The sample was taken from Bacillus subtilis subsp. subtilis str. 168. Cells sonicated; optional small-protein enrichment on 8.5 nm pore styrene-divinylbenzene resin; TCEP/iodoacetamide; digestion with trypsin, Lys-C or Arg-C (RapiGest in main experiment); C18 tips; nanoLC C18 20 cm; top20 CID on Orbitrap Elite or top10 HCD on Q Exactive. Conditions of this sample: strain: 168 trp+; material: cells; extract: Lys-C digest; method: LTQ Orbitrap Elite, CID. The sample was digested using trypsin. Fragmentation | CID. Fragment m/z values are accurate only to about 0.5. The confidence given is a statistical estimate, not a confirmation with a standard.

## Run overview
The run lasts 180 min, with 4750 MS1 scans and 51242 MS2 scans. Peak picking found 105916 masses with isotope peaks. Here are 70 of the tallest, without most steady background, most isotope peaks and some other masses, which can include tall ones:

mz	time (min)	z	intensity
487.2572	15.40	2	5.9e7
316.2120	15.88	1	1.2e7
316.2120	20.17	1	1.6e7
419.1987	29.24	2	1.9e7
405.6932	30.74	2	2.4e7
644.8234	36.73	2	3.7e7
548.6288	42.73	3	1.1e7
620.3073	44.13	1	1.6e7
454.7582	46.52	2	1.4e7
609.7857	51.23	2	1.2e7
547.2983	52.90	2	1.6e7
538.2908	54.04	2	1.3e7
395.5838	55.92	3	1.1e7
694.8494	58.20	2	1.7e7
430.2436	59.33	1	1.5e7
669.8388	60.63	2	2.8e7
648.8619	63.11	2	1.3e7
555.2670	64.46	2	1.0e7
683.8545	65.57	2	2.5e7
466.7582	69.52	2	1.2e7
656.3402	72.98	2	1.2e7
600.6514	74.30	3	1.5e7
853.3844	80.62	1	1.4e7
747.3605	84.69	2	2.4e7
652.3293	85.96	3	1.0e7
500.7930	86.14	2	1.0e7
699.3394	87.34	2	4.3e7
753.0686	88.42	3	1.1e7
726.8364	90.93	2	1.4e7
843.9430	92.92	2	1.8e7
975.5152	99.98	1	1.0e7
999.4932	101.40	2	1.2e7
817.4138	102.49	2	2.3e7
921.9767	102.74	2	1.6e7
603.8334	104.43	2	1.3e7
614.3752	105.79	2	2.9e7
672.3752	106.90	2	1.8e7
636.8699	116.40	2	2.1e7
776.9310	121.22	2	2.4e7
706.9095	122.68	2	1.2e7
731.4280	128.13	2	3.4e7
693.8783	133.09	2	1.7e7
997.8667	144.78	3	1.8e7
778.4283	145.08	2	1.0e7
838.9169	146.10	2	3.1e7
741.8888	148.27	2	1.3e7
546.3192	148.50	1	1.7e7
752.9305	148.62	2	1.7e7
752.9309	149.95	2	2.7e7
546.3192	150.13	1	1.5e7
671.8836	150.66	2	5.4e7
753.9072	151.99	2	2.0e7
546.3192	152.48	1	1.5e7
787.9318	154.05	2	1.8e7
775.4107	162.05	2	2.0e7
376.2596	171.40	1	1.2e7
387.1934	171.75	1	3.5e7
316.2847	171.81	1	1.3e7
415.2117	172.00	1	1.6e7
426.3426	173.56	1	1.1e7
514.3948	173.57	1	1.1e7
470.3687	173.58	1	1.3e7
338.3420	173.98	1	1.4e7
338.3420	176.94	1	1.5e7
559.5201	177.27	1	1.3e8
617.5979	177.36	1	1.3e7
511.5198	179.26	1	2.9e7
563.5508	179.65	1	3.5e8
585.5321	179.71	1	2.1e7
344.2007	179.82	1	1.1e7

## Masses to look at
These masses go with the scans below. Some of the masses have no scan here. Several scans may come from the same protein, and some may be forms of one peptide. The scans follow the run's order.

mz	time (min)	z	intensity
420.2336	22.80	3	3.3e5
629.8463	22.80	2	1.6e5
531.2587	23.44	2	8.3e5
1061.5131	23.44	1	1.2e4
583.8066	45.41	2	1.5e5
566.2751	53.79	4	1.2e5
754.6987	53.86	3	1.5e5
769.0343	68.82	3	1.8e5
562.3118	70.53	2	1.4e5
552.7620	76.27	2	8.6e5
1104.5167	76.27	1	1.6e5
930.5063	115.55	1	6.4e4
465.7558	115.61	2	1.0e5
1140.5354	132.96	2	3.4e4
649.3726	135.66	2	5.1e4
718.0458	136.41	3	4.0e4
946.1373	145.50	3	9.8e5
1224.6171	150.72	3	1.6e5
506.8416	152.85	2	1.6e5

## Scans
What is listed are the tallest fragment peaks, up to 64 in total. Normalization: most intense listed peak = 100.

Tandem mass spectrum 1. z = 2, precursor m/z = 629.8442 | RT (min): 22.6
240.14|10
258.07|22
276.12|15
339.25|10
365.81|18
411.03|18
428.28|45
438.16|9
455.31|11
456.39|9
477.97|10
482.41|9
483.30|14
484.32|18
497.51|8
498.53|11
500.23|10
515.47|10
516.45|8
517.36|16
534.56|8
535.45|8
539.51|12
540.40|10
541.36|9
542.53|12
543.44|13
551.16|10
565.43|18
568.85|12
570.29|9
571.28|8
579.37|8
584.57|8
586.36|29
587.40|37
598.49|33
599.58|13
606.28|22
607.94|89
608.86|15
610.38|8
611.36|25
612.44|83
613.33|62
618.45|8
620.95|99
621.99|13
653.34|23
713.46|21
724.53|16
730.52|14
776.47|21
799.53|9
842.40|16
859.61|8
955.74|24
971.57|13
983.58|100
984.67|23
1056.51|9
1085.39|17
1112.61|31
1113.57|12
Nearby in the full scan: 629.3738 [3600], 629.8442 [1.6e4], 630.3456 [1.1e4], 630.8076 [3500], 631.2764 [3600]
Peak identities: 276.12 (y2 +EK) | 606.28 (y6) | 776.47 (y8 +GI) | 483.30 (b5) | 724.53 (b8 +GIA) | 983.58 (b11 +GSD) | 1112.61 (b12 +E) | 455.31 (a5) | 620.95 (prec-H2O²⁺) | 984.67 (b11 isotope) | 1113.57 (b12 isotope)
Ranked matches:
  GARVVGIAGSDEK	0.99
Protein: Putative NADP-dependent oxidoreductase YfmJ (yfmJ, O34812)

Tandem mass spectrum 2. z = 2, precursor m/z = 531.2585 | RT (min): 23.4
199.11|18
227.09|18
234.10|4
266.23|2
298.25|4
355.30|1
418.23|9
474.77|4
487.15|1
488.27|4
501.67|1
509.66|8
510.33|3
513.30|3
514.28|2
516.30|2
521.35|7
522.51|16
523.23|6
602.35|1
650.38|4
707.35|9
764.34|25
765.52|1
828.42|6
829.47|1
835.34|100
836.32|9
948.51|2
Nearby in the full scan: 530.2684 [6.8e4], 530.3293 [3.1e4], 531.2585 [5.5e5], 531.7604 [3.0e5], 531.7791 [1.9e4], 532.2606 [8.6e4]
Peak identities: 234.10 (y2 +SK) | 521.35 (y5 +GDD) | 650.38 (y6 +E) | 707.35 (y7 +G) | 764.34 (y8 +G) | 835.34 (y9 +A) | 418.23 (y9²⁺) | 948.51 (y10 +L) | 474.77 (y10²⁺) | 227.09 (b2 +LL) | 298.25 (b3 +A) | 355.30 (b4 +G) | 828.42 (b9) | 523.23 (b6-H2O) | 199.11 (a2) | 513.30 (a6) | 522.51 (prec-H2O²⁺) | 765.52 (y8 isotope) | 829.47 (b9 isotope) | 836.32 (y9 isotope)
Ranked matches:
  LLAGGEGDDSK	0.99
Protein: 1-pyrroline-5-carboxylate dehydrogenase (rocA, P39634)

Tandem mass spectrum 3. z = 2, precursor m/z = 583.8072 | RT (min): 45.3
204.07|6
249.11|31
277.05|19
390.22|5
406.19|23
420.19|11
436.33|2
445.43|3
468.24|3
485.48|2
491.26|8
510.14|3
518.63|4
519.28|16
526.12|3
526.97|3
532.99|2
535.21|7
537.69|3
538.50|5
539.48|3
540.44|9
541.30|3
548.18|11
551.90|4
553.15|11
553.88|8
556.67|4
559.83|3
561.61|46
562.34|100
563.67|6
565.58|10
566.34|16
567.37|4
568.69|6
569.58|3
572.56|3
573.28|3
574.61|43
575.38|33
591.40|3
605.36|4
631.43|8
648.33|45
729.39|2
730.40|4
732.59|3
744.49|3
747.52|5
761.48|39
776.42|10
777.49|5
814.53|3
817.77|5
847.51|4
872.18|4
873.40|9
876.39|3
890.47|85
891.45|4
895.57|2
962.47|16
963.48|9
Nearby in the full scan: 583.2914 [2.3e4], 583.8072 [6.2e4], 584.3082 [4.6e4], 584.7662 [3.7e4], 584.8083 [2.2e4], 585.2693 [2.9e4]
Peak identities: 204.07 (y2 +GK) | 420.19 (y4 +SE) | 591.40 (y5 +K(carb)) | 648.33 (y6 +G) | 761.48 (y7 +I) | 890.47 (y8 +E) | 277.05 (b2 +YI) | 406.19 (b3 +E) | 519.28 (b4 +I) | 747.52 (b6 +GK(carb)) | 963.48 (b8 +SE) | 573.28 (y5-H2O) | 873.40 (y8-NH3) | 729.39 (b6-H2O) | 730.40 (b6-NH3) | 249.11 (a2) | 491.26 (a4) | 574.61 (prec-H2O²⁺) | 891.45 (y8 isotope)
Ranked matches:
  YIEIGK(carb)SEGK	0.90
Protein: 1-pyrroline-5-carboxylate dehydrogenase (rocA, P39634)

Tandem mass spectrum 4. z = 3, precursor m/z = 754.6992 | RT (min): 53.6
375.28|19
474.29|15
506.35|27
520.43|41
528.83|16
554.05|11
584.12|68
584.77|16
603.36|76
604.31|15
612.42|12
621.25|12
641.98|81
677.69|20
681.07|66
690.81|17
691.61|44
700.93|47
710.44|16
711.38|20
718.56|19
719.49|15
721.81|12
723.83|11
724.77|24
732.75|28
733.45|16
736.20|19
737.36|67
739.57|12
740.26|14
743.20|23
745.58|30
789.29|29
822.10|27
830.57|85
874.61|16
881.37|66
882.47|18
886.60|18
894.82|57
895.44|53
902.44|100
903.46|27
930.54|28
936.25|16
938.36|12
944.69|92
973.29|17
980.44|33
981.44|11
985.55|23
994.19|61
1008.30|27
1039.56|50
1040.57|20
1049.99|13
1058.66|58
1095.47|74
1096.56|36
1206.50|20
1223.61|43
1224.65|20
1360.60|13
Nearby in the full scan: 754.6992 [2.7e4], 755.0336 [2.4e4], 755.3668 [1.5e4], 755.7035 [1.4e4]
Peak identities: 375.28 (y3 +VEK) | 474.29 (y4 +V) | 603.36 (y5 +E) | 881.37 (y7 +YD) | 980.44 (y8 +V) | 1095.47 (y9 +D) | 1223.61 (y10 +Q) | 612.42 (y10²⁺) | 1360.60 (y11 +H) | 681.07 (y11²⁺) | 737.36 (y12²⁺ +I) | 1008.30 (y18²⁺) | 789.29 (b8) | 902.44 (b9 +I) | 1039.56 (b10 +H) | 520.43 (b10²⁺) | 584.12 (b11²⁺ +Q) | 641.98 (b12²⁺ +D) | 691.61 (b13²⁺ +V) | 830.57 (b15²⁺ +YD) | 894.82 (b16²⁺ +E) | 944.69 (b17²⁺ +V) | 994.19 (b18²⁺ +V) | 1058.66 (b19²⁺ +E) | 1206.50 (y10-NH3) | 604.31 (y5 isotope) | 882.47 (y7 isotope) | 903.46 (b9 isotope) | 981.44 (y8 isotope) | 1040.57 (b10 isotope) | 1096.56 (y9 isotope) | 1224.65 (y10 isotope)
Ranked matches:
  C(cam)SAGSRAVIHQDVYDEVVEK	0.99
Protein: 1-pyrroline-5-carboxylate dehydrogenase (rocA, P39634)

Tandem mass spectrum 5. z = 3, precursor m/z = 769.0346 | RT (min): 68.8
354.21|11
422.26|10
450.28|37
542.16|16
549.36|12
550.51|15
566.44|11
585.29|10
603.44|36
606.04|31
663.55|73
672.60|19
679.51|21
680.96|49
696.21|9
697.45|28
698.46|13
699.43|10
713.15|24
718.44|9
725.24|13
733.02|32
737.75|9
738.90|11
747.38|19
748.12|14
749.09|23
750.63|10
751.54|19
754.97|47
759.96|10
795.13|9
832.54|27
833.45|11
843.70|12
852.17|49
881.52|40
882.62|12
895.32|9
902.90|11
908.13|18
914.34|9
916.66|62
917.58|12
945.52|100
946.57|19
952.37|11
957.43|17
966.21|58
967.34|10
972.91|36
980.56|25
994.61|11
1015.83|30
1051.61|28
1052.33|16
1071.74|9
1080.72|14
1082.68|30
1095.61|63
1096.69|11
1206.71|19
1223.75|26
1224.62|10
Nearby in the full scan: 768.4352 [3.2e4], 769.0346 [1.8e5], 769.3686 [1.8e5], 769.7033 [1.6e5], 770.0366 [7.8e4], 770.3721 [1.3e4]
Relative to scan 4, the neutral mass is about 43.01 Da heavier. The peaks in common include scan 4's y5, y7, y8, y9, y10, y11²⁺ and y12²⁺. Shifted by that mass, divided by the ion's charge: scan 4's b8 to 832.54, b9 to 945.52, b10 to 1082.68, b10²⁺ to 542.16, b11²⁺ to 606.04.
Peak identities: 603.44 (y5) | 718.44 (y6 +D) | 881.52 (y7 +Y) | 980.56 (y8 +V) | 1095.61 (y9 +D) | 1223.75 (y10 +Q) | 680.96 (y11²⁺ +H) | 737.75 (y12²⁺ +I) | 972.91 (y17²⁺) | 1051.61 (y19²⁺ +SA) | 832.54 (b8) | 945.52 (b9 +I) | 1082.68 (b10 +H) | 542.16 (b10²⁺) | 606.04 (b11²⁺ +Q) | 663.55 (b12²⁺ +D) | 713.15 (b13²⁺ +V) | 852.17 (b15²⁺ +YD) | 916.66 (b16²⁺ +E) | 966.21 (b17²⁺ +V) | 1015.83 (b18²⁺ +V) | 833.45 (b8 isotope) | 882.62 (y7 isotope) | 946.57 (b9 isotope) | 1096.69 (y9 isotope) | 1224.62 (y10 isotope)
Ranked matches:
  (carb)-C(cam)SAGSRAVIHQDVYDEVVEK	0.90
Protein: 1-pyrroline-5-carboxylate dehydrogenase (rocA, P39634)

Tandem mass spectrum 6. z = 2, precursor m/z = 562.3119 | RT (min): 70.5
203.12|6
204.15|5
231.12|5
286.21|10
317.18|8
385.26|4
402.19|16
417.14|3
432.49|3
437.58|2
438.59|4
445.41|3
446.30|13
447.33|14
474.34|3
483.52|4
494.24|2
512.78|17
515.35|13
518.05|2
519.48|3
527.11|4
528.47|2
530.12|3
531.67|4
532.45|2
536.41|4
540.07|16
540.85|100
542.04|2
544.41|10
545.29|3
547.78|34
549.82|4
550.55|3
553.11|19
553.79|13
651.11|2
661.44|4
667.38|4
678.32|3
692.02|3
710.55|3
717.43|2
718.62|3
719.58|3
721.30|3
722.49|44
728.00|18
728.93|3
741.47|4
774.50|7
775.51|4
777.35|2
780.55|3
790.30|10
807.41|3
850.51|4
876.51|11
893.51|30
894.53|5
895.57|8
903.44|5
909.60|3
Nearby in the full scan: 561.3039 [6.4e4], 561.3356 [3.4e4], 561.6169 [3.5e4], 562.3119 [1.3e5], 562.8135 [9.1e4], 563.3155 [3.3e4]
Peak identities: 204.15 (y2 +GK) | 317.18 (y3 +I) | 446.30 (y4 +E) | 722.49 (y6 +YI) | 893.51 (y7 +K(carb)) | 447.33 (y7²⁺) | 512.78 (y8²⁺ +M) | 231.12 (b2 +VM) | 402.19 (b3 +K(carb)) | 678.32 (b5 +YI) | 807.41 (b6 +E) | 876.51 (y7-NH3) | 385.26 (b3-NH3) | 790.30 (b6-NH3) | 903.44 (b7-NH3) | 203.12 (a2) | 553.11 (prec-H2O²⁺) | 894.53 (y7 isotope)
Ranked matches:
  VMK(carb)YIEIGK	0.90
Protein: 1-pyrroline-5-carboxylate dehydrogenase (rocA, P39634)

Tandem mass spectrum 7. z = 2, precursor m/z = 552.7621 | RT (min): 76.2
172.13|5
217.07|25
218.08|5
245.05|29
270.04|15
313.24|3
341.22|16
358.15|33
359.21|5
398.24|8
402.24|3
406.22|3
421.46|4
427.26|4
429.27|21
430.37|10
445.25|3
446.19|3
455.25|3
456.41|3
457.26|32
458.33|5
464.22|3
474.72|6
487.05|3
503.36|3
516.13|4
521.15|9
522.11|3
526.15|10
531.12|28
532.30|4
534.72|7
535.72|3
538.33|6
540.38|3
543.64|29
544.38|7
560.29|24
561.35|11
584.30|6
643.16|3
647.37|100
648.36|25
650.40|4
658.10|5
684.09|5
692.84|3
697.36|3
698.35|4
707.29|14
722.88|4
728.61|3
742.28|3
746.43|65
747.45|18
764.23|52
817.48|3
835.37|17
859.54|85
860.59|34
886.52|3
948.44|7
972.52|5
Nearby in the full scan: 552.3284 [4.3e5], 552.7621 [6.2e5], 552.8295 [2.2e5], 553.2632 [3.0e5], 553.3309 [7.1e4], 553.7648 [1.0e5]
Compared with scan 2, the neutral mass is about 43.01 Da heavier. Recurring here: scan 2's y5, y6, y7, y8, y9, y10 and y10²⁺. Moved by the same mass: scan 2's b2 to 270.04, b3 to 341.22, b4 to 398.24.
Peak identities: 464.22 (y4) | 521.15 (y5 +G) | 650.40 (y6 +E) | 707.29 (y7 +G) | 764.23 (y8 +G) | 835.37 (y9 +A) | 948.44 (y10 +L) | 474.72 (y10²⁺) | 270.04 (b2 +(carb)-LL) | 341.22 (b3 +A) | 398.24 (b4 +G) | 455.25 (b5 +G) | 584.30 (b6 +E) | 217.07 (y2-NH3) | 313.24 (a3) | 427.26 (a5) | 543.64 (prec-H2O²⁺) | 522.11 (y5 isotope)
Ranked matches:
  (carb)-LLAGGEGDDSK	0.90
Protein: 1-pyrroline-5-carboxylate dehydrogenase (rocA, P39634)

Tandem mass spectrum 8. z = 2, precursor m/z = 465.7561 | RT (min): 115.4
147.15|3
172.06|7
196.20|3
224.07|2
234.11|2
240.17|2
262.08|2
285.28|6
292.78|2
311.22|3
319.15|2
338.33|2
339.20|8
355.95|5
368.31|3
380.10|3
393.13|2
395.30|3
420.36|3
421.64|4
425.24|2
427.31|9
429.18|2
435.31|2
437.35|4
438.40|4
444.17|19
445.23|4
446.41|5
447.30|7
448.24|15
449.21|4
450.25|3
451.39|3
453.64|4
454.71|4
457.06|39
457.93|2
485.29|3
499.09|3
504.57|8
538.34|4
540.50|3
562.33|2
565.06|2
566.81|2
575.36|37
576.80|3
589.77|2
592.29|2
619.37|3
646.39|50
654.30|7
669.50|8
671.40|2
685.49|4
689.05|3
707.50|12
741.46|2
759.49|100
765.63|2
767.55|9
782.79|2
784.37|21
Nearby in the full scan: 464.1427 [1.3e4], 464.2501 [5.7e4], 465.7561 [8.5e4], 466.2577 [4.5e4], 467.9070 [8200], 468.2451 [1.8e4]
Peak identities: 147.15 (y1 +K) | 446.41 (y3 +WL) | 575.36 (y4 +E) | 646.39 (y5 +A) | 759.49 (y6 +L) | 172.06 (b1 +(carb)-Q) | 285.28 (b2 +L) | 485.29 (b4 +AE) | 784.37 (b6 +WL) | 741.46 (y6-H2O) | 338.33 (b3-H2O) | 339.20 (b3-NH3) | 654.30 (b5-NH3) | 767.55 (b6-NH3) | 457.06 (prec-H2O²⁺)
Ranked matches:
  (carb)-QLAEWLK	0.85
Protein: Putative NADP-dependent oxidoreductase YfmJ (yfmJ, O34812)

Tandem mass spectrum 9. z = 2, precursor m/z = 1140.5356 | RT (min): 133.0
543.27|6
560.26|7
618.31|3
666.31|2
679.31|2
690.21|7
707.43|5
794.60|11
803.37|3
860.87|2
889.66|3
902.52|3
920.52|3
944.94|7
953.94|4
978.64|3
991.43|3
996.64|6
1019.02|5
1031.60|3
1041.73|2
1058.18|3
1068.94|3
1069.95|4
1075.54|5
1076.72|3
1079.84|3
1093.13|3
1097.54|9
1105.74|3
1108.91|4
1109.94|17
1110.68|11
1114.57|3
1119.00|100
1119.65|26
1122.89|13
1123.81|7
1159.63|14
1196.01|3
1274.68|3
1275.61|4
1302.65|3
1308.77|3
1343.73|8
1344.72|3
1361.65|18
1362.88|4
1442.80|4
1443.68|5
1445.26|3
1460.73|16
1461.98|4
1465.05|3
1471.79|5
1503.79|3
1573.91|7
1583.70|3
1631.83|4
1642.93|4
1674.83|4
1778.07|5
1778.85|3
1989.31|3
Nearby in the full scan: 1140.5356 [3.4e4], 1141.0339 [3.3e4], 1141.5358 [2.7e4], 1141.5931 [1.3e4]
Peak identities: 794.60 (y7) | 996.64 (y9 +SD) | 1159.63 (y10 +Y) | 1274.68 (y11 +D) | 1361.65 (y12 +S) | 1460.73 (y13 +V) | 1573.91 (y14 +I) | 1778.07 (y16 +GF) | 889.66 (y16²⁺) | 560.26 (b5) | 707.43 (b6 +F) | 1642.93 (b14) | 1442.80 (y13-H2O) | 1443.68 (y13-NH3) | 543.27 (b5-NH3) | 803.37 (b7-NH3) | 902.52 (b8-NH3) | 679.31 (a6)
Ranked matches:
  (carb)-SLMQGFIVSDYSDRFSEGAK	0.80
Protein: Putative NADP-dependent oxidoreductase YfmJ (yfmJ, O34812), if the peptide is right

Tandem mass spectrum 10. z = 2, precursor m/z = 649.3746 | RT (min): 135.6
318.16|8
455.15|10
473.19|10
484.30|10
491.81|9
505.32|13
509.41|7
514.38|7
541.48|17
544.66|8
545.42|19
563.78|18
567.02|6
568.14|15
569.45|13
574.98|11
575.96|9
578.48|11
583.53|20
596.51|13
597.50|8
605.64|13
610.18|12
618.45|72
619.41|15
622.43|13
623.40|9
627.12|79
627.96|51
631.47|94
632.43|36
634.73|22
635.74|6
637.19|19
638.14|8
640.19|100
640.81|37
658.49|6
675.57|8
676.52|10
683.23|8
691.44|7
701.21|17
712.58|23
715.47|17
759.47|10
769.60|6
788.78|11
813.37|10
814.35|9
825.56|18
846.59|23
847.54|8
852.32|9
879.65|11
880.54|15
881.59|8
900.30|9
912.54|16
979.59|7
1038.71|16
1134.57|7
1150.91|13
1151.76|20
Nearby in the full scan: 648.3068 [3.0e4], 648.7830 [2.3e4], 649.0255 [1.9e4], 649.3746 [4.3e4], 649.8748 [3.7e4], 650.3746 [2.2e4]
Peak identities: 583.53 (y5) | 712.58 (y6 +E) | 825.56 (y7 +L) | 912.54 (y8 +S) | 578.48 (y10²⁺ +DQ) | 473.19 (b4) | 715.47 (b6 +LE) | 1038.71 (b9 +PLL) | 1151.76 (b10 +L) | 1134.57 (b10-NH3) | 569.45 (b5-NH3 or y10-H2O²⁺) | 640.19 (prec-H2O²⁺)
Ranked matches:
  (carb)-VDQSLEPLLLK	0.80
Protein: Putative cysteine ligase BshC (bshC, P55342), if the peptide is right

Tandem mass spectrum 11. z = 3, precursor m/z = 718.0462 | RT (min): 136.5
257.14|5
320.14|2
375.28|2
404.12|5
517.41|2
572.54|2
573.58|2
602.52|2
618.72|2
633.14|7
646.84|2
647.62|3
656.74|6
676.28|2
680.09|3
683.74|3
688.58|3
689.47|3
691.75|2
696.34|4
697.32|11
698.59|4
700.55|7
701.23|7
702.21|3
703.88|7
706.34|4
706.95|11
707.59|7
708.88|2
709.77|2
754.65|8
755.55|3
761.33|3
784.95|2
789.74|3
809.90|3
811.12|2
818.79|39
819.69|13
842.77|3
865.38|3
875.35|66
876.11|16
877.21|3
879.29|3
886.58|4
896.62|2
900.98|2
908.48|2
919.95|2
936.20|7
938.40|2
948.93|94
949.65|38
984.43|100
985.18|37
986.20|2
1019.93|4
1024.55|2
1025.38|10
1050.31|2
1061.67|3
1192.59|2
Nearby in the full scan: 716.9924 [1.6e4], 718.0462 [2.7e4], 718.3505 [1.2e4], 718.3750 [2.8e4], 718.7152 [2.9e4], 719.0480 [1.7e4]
Peak identities: 697.32 (y11²⁺) | 818.79 (y13²⁺ +QD) | 875.35 (y14²⁺ +I) | 948.93 (y15²⁺ +F) | 984.43 (y16²⁺ +A) | 257.14 (b3 +NAA) | 404.12 (b4 +F) | 517.41 (b5 +I)
Ranked matches:
  NAAFIQDQLQFLERTVMK	0.99
Protein: Putative cysteine ligase BshC (bshC, P55342)

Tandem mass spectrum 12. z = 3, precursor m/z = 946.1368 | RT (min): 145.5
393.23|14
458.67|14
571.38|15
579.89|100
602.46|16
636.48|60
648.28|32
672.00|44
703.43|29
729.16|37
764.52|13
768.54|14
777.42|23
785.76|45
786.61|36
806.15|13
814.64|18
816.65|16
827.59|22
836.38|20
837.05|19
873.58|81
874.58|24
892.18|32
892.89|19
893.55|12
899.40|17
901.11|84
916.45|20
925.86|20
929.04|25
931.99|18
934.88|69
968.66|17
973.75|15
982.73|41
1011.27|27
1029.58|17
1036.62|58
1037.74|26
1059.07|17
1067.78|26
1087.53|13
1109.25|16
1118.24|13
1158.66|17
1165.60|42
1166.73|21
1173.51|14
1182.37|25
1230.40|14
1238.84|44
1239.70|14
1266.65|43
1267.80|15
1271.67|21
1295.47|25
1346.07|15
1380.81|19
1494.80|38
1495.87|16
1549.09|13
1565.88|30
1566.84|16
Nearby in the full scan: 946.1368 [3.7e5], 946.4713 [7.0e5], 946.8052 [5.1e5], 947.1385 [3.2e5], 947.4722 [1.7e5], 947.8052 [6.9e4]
Peak identities: 602.46 (y6) | 703.43 (y7 +T) | 816.65 (y8 +L) | 873.58 (y9 +G) | 1036.62 (y10 +Y) | 1165.60 (y11 +E) | 1266.65 (y12 +T) | 1380.81 (y13 +N) | 1494.80 (y14 +N) | 1565.88 (y15 +A) | 648.28 (b5) | 393.23 (b6²⁺ +H) | 916.45 (b7 +M) | 458.67 (b7²⁺) | 1029.58 (b8 +L) | 1158.66 (b9 +E) | 579.89 (b9²⁺) | 1271.67 (b10 +I) | 636.48 (b10²⁺) | 672.00 (b11²⁺ +A) | 729.16 (b12²⁺ +N) | 785.76 (b13²⁺ +N) | 836.38 (b14²⁺ +T) | 901.11 (b15²⁺ +E) | 982.73 (b16²⁺ +Y) | 1011.27 (b17²⁺ +G) | 1067.78 (b18²⁺ +L) | 1118.24 (b19²⁺ +T) | 1182.37 (b21²⁺ +GA) | 1238.84 (b22²⁺ +L) | 1295.47 (b23²⁺ +L) | 1346.07 (b24²⁺ +T) | 899.40 (b7-NH3) | 827.59 (b14-H2O²⁺) | 1109.25 (b19-H2O²⁺) | 1173.51 (b21-NH3²⁺ or b21-H2O²⁺) | 874.58 (y9 isotope) | 1037.74 (y10 isotope) | 1166.73 (y11 isotope) | 1267.80 (y12 isotope) | 1495.87 (y14 isotope) | 1566.84 (y15 isotope)
Ranked matches:
  (carb)-ARDFDHMLEIANNTEYGLTGALLTK	0.55
Protein: 1-pyrroline-5-carboxylate dehydrogenase (rocA, P39634), if the peptide is right

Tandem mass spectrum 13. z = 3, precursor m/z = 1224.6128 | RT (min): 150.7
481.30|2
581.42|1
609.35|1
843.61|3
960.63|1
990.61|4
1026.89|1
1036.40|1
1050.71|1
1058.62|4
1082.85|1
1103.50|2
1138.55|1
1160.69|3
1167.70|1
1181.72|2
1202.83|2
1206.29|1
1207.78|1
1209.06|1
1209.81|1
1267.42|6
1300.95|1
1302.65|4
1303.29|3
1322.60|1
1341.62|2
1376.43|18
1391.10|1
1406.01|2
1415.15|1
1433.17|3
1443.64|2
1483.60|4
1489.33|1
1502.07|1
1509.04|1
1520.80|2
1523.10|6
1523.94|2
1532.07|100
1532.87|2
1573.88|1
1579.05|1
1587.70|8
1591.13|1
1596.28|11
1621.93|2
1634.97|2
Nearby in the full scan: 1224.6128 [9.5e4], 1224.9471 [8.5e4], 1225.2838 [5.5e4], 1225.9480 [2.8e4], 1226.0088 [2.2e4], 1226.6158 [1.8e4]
Peak identities: 843.61 (y8) | 990.61 (y9 +F) | 1160.69 (y20²⁺) | 1303.29 (y23²⁺ +ADV) | 1376.43 (y24²⁺ +F) | 1433.17 (y25²⁺ +I) | 1532.07 (y27²⁺ +PT) | 1596.28 (y28²⁺ +Q) | 1341.62 (b23²⁺) | 1443.64 (b25²⁺ +FG)
Ranked matches:
  GYFIQPTIFADVDEN(deam)ARLMQEEIFGPVVAIC(cam)K	0.60
  GYFIQPTIFADVDENARLMQ(deam)EEIFGPVVAIC(cam)K	0.25
Protein: 1-pyrroline-5-carboxylate dehydrogenase (rocA, P39634)

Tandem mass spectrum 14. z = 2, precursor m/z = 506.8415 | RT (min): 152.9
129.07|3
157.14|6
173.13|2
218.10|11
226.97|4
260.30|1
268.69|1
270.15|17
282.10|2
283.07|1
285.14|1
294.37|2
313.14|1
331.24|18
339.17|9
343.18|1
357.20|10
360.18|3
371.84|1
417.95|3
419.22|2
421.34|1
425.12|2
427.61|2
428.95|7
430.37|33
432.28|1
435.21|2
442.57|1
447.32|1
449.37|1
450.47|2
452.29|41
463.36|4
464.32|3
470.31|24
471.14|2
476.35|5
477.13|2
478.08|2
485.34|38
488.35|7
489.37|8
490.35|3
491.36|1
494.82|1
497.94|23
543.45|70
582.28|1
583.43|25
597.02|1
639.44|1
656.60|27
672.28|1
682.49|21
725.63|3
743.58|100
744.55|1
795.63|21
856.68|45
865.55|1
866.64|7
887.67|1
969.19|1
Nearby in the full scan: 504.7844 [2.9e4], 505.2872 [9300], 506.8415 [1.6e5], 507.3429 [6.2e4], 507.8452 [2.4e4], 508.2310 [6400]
Peak identities: 218.10 (y2 +AK) | 331.24 (y3 +L) | 430.37 (y4 +V) | 543.45 (y5 +I) | 656.60 (y6 +I) | 743.58 (y7 +S) | 856.68 (y8 +I) | 428.95 (y8²⁺) | 157.14 (b1 +(carb)-I) | 270.15 (b2 +I) | 357.20 (b3 +S) | 470.31 (b4 +I) | 583.43 (b5 +I) | 682.49 (b6 +V) | 795.63 (b7 +L) | 866.64 (b8 +A) | 725.63 (y7-H2O) | 339.17 (b3-H2O) | 452.29 (b4-H2O) | 497.94 (prec-H2O²⁺) | 471.14 (b4 isotope) | 744.55 (y7 isotope)
Ranked matches:
  (carb)-IISIIVLAK	0.90
Protein: Putative cysteine ligase BshC (bshC, P55342)

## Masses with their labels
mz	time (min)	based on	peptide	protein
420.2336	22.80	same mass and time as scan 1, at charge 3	GARVVGIAGSDEK	yfmJ
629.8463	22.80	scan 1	GARVVGIAGSDEK	yfmJ
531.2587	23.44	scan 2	LLAGGEGDDSK	rocA
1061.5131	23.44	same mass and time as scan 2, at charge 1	LLAGGEGDDSK	rocA
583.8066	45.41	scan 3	YIEIGK(carb)SEGK	rocA
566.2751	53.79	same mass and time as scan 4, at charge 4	C(cam)SAGSRAVIHQDVYDEVVEK	rocA
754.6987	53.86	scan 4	C(cam)SAGSRAVIHQDVYDEVVEK	rocA
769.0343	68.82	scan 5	(carb)-C(cam)SAGSRAVIHQDVYDEVVEK	rocA
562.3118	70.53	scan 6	VMK(carb)YIEIGK	rocA
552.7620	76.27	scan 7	(carb)-LLAGGEGDDSK	rocA
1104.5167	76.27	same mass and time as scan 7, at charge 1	(carb)-LLAGGEGDDSK	rocA
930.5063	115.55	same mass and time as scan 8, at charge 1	(carb)-QLAEWLK	yfmJ
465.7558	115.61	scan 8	(carb)-QLAEWLK	yfmJ
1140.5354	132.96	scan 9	(carb)-SLMQGFIVSDYSDRFSEGAK (uncertain)	yfmJ, if the peptide is right
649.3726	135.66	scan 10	(carb)-VDQSLEPLLLK (uncertain)	bshC, if the peptide is right
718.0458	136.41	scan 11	NAAFIQDQLQFLERTVMK	bshC
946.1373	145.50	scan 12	(carb)-ARDFDHMLEIANNTEYGLTGALLTK (uncertain)	rocA, if the peptide is right
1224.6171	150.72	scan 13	GYFIQPTIFADVDEN(deam)ARLMQEEIFGPVVAIC(cam)K (uncertain)	rocA
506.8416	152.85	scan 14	(carb)-IISIIVLAK	bshC

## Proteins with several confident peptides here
- Scans 1 and 8: 2 peptides of Putative NADP-dependent oxidoreductase YfmJ (yfmJ, O34812). These scans cover residues 170-182 and 292-298 of its 339 residues. Scan 9 may belong here too.
- Scans 2, 3, 4, 5, 6, 7 and 13: 5 peptides of 1-pyrroline-5-carboxylate dehydrogenase (rocA, P39634). These scans cover residues 320-339 and 371-426 of its 515 residues. Scan 12 may belong here too.
- Scans 11 and 14: 2 peptides of Putative cysteine ligase BshC (bshC, P55342). These scans cover residues 106-114 and 458-475 of its 539 residues. Scan 10 may belong here too.